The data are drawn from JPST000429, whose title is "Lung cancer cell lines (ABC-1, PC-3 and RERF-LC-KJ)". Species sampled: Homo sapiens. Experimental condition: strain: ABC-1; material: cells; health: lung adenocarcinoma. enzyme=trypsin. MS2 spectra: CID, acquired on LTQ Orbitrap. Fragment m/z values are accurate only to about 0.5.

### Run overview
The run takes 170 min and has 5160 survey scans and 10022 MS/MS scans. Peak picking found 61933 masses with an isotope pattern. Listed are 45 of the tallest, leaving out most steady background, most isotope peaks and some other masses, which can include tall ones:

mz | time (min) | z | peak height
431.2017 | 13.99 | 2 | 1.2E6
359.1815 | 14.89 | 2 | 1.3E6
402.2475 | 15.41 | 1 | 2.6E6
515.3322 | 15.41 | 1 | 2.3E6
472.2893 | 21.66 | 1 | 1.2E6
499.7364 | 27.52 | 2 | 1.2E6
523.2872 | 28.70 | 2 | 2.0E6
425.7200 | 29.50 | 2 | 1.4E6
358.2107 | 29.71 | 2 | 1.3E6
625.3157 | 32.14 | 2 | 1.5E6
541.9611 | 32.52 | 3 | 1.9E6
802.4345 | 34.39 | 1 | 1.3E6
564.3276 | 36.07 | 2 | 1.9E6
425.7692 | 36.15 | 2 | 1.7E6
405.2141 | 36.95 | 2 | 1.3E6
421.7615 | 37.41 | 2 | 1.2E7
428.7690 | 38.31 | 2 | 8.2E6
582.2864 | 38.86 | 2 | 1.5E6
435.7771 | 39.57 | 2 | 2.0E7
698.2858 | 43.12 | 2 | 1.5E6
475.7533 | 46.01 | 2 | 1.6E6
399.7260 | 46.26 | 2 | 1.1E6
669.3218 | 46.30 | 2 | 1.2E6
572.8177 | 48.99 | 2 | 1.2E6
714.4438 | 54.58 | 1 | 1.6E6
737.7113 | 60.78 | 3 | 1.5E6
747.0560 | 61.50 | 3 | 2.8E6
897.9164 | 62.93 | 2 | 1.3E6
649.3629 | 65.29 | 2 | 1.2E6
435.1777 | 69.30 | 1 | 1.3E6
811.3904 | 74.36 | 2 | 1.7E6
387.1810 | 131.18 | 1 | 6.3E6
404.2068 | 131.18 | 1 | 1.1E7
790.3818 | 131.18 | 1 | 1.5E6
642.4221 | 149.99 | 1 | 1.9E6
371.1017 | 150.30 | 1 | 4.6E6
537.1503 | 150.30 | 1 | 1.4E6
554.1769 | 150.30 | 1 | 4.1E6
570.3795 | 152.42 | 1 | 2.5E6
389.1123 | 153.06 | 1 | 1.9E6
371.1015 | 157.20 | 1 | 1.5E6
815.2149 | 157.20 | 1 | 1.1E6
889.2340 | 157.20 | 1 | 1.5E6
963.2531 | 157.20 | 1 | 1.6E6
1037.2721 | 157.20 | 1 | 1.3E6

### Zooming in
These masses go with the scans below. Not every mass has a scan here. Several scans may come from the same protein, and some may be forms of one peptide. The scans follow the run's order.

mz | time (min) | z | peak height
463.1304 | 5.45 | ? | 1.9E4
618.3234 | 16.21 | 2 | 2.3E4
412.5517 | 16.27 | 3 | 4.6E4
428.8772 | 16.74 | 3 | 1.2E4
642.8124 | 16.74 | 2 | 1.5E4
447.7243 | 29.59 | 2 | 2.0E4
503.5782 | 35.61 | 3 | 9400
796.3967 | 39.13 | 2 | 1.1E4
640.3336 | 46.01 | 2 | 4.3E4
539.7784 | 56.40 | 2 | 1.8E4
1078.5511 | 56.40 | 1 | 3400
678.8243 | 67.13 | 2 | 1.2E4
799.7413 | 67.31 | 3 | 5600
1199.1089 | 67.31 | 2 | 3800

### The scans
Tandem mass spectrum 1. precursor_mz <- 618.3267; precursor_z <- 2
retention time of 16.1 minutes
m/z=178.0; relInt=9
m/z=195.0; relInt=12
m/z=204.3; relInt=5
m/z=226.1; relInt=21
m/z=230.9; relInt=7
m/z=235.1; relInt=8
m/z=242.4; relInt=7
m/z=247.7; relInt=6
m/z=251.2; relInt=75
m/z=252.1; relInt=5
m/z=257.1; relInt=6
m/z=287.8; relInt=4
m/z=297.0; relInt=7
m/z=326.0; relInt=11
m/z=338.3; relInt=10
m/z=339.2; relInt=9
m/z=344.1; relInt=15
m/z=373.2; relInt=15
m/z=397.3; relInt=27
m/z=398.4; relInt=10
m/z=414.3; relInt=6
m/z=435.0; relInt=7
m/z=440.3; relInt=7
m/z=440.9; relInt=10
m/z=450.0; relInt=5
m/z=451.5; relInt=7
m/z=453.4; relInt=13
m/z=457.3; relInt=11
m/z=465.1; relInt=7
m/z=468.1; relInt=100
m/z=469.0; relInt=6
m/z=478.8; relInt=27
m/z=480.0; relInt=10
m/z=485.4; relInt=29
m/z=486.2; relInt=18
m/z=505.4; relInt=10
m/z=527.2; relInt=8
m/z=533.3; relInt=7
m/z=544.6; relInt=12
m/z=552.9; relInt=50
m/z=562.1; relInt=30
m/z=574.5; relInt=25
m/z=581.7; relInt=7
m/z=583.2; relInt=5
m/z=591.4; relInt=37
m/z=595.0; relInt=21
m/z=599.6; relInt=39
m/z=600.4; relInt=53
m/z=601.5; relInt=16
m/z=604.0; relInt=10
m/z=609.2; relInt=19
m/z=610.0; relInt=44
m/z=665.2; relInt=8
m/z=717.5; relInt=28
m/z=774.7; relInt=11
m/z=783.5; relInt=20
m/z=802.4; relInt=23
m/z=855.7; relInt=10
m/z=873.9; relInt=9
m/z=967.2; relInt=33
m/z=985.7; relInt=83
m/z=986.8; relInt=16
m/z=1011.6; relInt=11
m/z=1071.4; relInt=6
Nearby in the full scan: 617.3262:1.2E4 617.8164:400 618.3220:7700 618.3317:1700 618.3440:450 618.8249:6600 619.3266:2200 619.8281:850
Best candidate: IHSDHLVASEK (near certain)
Protein: Biogenesis of lysosome-related organelles complex 1 subunit 5 (BLOC1S5, Q8TDH9)
Ion assignments:
251.2,b2
338.3,b3
450.0,y8 2+
453.4,b4
533.3,y5
562.1,y10 2+
609.2,precursor-H2O 2+
783.5,y7
802.4,b7
985.7,y9
986.8,y9 M+1
1071.4,b10-H2O

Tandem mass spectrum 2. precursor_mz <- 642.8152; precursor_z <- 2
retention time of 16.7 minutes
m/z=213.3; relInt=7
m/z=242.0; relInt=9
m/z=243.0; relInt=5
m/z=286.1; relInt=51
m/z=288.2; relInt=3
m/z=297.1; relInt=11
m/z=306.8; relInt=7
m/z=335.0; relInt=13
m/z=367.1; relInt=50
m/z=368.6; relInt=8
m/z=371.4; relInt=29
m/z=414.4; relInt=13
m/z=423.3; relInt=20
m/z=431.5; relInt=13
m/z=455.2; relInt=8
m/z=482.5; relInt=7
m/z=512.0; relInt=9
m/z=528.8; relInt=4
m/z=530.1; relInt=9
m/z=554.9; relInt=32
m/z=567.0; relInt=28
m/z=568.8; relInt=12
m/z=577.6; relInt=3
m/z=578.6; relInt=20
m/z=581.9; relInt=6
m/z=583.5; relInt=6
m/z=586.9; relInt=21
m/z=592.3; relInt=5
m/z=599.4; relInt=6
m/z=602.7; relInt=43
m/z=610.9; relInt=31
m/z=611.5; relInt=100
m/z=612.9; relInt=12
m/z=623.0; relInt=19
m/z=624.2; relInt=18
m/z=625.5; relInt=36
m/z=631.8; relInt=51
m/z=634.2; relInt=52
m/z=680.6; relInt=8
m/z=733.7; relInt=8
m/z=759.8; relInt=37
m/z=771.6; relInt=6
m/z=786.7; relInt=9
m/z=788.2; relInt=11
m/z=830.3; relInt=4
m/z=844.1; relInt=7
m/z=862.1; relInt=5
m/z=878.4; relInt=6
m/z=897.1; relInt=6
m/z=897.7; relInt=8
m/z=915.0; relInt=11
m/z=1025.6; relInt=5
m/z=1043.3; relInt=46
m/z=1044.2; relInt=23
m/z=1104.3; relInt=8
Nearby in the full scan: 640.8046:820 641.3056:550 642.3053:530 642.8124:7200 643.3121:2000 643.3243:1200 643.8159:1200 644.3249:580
Best candidate: LKEQYAEM[Oxidation]EK (very likely)
Protein: Biogenesis of lysosome-related organelles complex 1 subunit 5 (BLOC1S5, Q8TDH9)
Ion assignments:
242.0,b2
367.1,b6 2+
371.4,b3
423.3,y3
634.2,precursor-H2O 2+
1043.3,y8
1044.2,y8 M+1

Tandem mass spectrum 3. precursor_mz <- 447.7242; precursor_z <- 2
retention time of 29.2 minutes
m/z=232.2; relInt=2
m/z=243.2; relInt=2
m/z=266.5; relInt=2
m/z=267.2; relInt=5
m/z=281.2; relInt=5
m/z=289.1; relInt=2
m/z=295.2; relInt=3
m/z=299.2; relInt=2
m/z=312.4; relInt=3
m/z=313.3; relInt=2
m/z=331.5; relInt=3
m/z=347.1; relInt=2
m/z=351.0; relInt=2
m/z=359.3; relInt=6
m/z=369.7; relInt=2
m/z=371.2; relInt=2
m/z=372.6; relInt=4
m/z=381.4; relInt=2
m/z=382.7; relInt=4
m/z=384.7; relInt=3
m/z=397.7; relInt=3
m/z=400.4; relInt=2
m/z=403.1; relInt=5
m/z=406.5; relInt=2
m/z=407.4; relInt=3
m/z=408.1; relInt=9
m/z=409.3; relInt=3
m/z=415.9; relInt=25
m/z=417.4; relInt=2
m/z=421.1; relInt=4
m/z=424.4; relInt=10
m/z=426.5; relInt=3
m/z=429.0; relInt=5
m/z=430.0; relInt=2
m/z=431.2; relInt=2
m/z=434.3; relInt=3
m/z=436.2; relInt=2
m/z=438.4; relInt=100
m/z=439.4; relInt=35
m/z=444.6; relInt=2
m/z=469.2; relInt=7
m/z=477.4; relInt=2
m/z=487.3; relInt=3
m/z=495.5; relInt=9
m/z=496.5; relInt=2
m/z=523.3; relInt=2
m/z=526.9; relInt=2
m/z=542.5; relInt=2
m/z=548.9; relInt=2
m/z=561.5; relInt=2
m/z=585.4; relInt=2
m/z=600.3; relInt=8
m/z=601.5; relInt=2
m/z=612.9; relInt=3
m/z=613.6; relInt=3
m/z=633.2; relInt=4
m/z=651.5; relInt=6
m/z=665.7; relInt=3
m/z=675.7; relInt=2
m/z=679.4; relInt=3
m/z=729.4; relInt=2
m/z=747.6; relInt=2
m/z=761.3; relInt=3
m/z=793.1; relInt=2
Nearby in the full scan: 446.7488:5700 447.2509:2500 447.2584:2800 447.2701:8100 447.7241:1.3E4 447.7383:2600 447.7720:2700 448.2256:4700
Best candidate: M[Oxidation]FLKPQD (near certain)
Protein: M-phase phosphoprotein 6 (MPHOSPH6, Q99547)
Ion assignments:
267.2,a2
295.2,b2
359.3,y3
408.1,b3
438.4,precursor-H2O 2+
487.3,y4
600.3,y5
601.5,y5 M+1
729.4,y6-H2O

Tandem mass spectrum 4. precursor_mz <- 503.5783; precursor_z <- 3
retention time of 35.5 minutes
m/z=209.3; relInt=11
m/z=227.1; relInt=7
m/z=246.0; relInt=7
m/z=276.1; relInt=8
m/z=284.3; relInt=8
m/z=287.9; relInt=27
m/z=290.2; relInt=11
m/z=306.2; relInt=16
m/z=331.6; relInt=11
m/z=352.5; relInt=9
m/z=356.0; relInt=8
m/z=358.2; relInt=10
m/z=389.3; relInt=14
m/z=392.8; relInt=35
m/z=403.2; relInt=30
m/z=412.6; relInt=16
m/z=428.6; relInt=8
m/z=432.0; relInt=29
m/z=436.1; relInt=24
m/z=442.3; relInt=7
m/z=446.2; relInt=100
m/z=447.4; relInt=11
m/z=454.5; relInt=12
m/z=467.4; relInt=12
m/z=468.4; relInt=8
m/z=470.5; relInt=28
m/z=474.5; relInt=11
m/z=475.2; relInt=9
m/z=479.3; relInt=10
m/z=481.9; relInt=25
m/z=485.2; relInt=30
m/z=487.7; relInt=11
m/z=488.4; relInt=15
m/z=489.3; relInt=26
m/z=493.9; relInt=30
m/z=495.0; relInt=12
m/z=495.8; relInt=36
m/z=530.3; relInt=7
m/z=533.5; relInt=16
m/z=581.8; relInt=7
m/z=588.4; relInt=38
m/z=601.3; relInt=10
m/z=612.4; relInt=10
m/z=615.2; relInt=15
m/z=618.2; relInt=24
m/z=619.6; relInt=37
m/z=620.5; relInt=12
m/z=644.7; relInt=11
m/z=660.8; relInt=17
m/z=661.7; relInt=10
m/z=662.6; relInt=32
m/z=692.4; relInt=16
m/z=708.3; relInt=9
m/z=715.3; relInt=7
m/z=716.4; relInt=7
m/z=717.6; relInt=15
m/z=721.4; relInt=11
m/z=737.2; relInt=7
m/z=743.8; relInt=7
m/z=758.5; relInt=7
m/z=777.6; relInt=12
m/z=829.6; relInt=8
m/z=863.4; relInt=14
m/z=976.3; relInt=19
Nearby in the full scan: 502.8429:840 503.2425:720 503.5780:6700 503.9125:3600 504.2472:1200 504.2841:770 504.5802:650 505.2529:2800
Best candidate: SGAMVKM[Oxidation]AAAGGGGGGGR isolated at M+1 (long shot) or SGAM[Oxidation]VKMAAAGGGGGGGR isolated at M+1 (long shot)
Protein: Heterogeneous nuclear ribonucleoprotein L (HNRNPL, P14866), if the peptide is right
Ion assignments (best match):
287.9,b6 2+ or y8 2+
403.2,y5
442.3,y6-H2O
446.2,b5
447.4,b5 M+1
474.5,y17 3+
716.4,y10
721.4,b7
863.4,b9

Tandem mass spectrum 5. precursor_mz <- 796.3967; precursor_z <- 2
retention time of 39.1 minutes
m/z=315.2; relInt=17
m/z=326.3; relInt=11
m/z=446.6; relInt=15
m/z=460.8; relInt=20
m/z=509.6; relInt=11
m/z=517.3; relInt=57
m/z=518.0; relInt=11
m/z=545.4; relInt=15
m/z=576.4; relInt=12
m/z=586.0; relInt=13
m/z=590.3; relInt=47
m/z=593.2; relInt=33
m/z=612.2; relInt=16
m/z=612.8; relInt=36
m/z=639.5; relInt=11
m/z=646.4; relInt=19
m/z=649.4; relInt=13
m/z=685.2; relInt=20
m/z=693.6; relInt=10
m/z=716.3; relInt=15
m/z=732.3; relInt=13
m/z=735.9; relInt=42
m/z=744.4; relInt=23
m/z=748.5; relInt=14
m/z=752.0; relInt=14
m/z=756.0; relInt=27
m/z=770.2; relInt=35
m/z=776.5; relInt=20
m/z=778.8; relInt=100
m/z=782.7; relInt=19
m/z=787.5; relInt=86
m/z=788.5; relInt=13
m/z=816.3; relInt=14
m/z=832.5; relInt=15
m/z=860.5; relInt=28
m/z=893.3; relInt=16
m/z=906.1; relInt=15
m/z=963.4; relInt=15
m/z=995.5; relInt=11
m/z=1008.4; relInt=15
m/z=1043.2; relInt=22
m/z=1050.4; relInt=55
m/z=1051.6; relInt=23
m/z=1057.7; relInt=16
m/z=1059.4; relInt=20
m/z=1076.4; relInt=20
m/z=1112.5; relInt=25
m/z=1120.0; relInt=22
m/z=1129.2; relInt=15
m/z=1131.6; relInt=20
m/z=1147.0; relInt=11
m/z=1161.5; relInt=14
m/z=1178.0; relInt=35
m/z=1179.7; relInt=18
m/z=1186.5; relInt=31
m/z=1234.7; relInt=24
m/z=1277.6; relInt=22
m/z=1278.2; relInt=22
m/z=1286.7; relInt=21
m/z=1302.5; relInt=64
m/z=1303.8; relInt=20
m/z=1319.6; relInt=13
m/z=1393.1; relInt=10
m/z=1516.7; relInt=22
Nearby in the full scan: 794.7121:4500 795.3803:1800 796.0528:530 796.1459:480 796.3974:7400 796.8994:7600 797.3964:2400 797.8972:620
Best candidate: QSVVQSGM[Oxidation]LEAGVDR (near certain)
Protein: Biorientation of chromosomes in cell division protein 1 (BOD1, Q96IK1)
Ion assignments:
315.2,b3
517.3,y5
612.2,b6-NH3
639.5,y12 2+
646.4,y6
732.3,y14 2+
787.5,precursor-H2O 2+
816.3,b8-NH3
906.1,y8
963.4,y9
1050.4,y10
1051.6,y10 M+1
1161.5,y11-NH3
1186.5,b12-NH3
1277.6,y12
1302.5,b13

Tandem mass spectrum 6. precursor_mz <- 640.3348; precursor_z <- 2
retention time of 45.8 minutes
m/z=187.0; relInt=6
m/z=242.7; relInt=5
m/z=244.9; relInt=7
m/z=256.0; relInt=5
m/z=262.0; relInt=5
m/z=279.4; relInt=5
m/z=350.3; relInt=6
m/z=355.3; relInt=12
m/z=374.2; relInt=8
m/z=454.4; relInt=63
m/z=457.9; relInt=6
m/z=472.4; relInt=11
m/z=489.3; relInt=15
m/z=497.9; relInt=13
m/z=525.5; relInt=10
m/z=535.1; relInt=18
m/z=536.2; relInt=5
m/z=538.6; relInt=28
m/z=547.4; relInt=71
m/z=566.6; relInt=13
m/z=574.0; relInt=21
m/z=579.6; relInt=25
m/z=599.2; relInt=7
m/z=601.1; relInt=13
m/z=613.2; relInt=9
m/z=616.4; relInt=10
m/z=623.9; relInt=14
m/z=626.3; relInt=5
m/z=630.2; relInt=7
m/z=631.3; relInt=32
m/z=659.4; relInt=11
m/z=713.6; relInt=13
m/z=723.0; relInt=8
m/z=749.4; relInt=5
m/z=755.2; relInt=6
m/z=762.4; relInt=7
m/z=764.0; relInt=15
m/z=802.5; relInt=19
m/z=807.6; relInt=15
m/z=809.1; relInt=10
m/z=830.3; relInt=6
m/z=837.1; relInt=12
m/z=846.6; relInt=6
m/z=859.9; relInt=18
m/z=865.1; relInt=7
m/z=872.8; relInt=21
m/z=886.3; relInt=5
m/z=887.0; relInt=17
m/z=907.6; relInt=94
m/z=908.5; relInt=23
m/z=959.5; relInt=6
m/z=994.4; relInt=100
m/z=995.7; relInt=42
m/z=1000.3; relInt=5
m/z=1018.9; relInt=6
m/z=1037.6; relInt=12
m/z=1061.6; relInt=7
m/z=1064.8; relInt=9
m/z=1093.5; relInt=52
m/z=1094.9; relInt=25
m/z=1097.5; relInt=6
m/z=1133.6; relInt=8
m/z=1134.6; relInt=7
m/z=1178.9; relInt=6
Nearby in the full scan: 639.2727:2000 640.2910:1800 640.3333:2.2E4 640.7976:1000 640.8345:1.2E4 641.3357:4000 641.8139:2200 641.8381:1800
Best candidate: unknown

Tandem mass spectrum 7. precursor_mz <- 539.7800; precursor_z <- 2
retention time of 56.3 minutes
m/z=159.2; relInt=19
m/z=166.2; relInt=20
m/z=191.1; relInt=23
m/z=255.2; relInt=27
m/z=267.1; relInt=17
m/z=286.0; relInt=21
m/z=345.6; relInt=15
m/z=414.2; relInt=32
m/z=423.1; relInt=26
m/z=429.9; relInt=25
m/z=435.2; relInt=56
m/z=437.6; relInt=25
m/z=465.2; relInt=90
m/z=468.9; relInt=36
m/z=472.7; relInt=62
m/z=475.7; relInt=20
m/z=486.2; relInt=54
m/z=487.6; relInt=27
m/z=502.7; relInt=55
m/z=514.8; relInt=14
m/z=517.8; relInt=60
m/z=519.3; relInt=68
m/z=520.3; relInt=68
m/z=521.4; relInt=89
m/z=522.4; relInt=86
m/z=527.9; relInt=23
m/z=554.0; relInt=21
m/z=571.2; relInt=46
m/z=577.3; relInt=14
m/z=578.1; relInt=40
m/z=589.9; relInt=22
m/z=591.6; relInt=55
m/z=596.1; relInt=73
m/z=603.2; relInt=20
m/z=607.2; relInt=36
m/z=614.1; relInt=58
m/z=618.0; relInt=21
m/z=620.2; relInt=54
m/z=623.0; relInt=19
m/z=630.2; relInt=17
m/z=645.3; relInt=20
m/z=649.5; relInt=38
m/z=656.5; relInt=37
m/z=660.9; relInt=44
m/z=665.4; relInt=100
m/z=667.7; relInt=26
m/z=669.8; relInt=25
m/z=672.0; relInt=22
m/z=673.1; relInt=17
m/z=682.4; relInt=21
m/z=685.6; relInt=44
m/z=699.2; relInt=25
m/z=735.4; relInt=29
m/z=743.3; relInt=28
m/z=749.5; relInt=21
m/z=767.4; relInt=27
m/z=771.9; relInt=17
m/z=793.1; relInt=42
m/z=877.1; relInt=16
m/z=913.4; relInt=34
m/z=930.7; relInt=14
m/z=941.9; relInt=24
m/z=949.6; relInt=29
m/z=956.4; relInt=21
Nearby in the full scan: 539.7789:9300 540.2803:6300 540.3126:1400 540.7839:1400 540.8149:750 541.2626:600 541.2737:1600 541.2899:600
Best candidate: AITGASLADIM[Oxidation] (near certain)
Protein: Large ribosomal subunit protein eL24 (RPL24, P83731)
Ion assignments:
166.2,y1
286.0,b3
414.2,b5
465.2,y4
578.1,y5
614.1,b7
665.4,y6
793.1,y8
913.4,b10

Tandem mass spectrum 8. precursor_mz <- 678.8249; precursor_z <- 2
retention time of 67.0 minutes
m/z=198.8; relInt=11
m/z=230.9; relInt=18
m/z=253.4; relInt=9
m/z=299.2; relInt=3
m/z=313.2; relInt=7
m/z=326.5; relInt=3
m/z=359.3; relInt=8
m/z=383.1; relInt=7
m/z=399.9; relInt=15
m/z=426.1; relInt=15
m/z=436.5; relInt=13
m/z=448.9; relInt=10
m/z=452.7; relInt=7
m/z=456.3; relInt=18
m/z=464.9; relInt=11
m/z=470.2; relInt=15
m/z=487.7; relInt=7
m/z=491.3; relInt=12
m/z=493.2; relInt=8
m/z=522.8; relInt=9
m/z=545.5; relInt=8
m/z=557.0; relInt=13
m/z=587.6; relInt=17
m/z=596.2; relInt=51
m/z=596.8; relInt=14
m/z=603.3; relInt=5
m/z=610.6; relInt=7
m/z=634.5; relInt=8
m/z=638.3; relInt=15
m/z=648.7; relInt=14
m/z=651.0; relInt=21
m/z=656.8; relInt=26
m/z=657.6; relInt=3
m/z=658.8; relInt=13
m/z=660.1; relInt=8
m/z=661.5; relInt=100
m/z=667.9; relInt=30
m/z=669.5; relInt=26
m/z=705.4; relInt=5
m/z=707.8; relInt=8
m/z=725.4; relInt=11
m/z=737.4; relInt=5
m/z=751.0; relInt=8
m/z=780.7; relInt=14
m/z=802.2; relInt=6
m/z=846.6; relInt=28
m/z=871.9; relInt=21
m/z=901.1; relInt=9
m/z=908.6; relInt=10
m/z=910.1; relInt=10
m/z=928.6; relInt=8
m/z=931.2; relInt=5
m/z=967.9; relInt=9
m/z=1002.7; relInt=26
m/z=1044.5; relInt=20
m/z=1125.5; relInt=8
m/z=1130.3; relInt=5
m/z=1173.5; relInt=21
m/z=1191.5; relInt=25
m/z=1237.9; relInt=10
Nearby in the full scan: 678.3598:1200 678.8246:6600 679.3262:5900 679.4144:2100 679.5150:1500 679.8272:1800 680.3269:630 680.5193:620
Best candidate: IIGATDSSGELM[Oxidation]F (near certain)
Protein: Chromobox protein homolog 3 (CBX3, Q13185) (or a close relative)
Ion assignments:
313.2,y2
426.1,y3
456.3,b5
802.2,b9
931.2,b10
1044.5,b11
1130.3,y11
1173.5,b12-H2O
1191.5,b12

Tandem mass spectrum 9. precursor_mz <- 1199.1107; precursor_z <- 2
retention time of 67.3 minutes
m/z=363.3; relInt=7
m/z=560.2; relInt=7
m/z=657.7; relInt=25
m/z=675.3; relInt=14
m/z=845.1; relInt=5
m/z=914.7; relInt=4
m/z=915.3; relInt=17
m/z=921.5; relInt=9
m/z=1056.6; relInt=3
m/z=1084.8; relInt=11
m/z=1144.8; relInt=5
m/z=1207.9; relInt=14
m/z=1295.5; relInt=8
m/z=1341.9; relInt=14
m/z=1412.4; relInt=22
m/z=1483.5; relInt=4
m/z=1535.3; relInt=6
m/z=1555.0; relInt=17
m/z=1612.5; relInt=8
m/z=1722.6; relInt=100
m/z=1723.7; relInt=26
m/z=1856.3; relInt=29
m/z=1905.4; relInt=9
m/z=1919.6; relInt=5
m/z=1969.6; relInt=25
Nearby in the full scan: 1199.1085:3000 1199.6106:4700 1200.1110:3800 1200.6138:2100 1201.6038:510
Best candidate: GGVM[Oxidation]SGAVPAAAAQEAVEEDIPIAK (very likely)
Protein: Large ribosomal subunit protein bL12m (MRPL12, P52815)
Ion assignments:
675.3,b8
1056.6,b13
1084.8,y10
1295.5,b15-H2O
1341.9,y12
1412.4,y13
1555.0,y15
1612.5,b18
1722.6,y17
1723.7,y17 M+1
1969.6,b21

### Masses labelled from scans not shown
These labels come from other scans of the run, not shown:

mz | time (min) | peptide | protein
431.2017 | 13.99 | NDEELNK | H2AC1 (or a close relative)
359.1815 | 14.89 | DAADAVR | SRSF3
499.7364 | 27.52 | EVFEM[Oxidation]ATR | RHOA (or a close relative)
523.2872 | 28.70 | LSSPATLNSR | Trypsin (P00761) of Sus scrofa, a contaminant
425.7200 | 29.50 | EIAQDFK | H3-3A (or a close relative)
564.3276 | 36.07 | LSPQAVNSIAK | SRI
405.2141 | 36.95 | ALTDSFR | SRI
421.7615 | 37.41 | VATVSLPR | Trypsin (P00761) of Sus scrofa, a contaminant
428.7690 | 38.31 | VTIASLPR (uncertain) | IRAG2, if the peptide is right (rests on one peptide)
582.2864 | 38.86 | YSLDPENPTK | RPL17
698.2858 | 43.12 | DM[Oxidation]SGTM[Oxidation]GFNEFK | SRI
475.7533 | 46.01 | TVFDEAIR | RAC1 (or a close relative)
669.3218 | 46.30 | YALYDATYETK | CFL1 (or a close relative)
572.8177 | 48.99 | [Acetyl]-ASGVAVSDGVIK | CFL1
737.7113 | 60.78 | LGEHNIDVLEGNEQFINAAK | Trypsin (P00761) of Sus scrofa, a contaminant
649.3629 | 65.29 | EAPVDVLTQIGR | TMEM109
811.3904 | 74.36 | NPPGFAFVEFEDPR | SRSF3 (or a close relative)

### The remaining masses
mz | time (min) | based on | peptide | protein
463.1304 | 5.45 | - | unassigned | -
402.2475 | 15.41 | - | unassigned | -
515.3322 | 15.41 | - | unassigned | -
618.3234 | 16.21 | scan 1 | IHSDHLVASEK | BLOC1S5
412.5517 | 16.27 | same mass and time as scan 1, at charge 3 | IHSDHLVASEK | BLOC1S5
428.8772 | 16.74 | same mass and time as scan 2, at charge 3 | LKEQYAEM[Oxidation]EK | BLOC1S5
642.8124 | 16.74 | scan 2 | LKEQYAEM[Oxidation]EK | BLOC1S5
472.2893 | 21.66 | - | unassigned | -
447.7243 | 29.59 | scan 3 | M[Oxidation]FLKPQD | MPHOSPH6
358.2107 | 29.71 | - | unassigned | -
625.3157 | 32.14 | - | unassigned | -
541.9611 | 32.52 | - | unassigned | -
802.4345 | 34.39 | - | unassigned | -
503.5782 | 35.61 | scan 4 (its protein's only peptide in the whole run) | SGAMVKM[Oxidation]AAAGGGGGGGR isolated at M+1 (only a guess) | HNRNPL, if the peptide is right (rests on one peptide)
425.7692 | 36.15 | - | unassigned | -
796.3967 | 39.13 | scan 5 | QSVVQSGM[Oxidation]LEAGVDR | BOD1
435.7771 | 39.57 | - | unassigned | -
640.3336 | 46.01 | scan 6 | unassigned | -
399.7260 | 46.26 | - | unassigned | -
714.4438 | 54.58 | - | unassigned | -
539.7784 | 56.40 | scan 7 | AITGASLADIM[Oxidation] | RPL24
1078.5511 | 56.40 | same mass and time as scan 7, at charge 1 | AITGASLADIM[Oxidation] | RPL24
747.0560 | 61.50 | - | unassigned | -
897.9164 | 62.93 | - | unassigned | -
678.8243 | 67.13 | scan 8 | IIGATDSSGELM[Oxidation]F | CBX3 (or a close relative)
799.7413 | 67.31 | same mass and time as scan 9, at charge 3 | GGVM[Oxidation]SGAVPAAAAQEAVEEDIPIAK | MRPL12
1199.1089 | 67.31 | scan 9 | GGVM[Oxidation]SGAVPAAAAQEAVEEDIPIAK | MRPL12
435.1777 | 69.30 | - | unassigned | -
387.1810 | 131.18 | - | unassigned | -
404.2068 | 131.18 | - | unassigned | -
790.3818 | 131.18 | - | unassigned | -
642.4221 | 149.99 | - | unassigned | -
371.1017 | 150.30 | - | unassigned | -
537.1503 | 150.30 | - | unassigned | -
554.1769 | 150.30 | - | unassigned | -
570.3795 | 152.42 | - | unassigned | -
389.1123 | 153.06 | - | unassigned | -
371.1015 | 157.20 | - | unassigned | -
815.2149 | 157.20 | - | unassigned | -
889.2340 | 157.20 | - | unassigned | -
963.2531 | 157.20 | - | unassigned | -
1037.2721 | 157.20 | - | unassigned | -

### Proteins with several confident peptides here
- Scans 1 and 2: 2 peptides of Biogenesis of lysosome-related organelles complex 1 subunit 5 (BLOC1S5, Q8TDH9). These scans cover residues 129-139 and 170-179 of its 187 residues.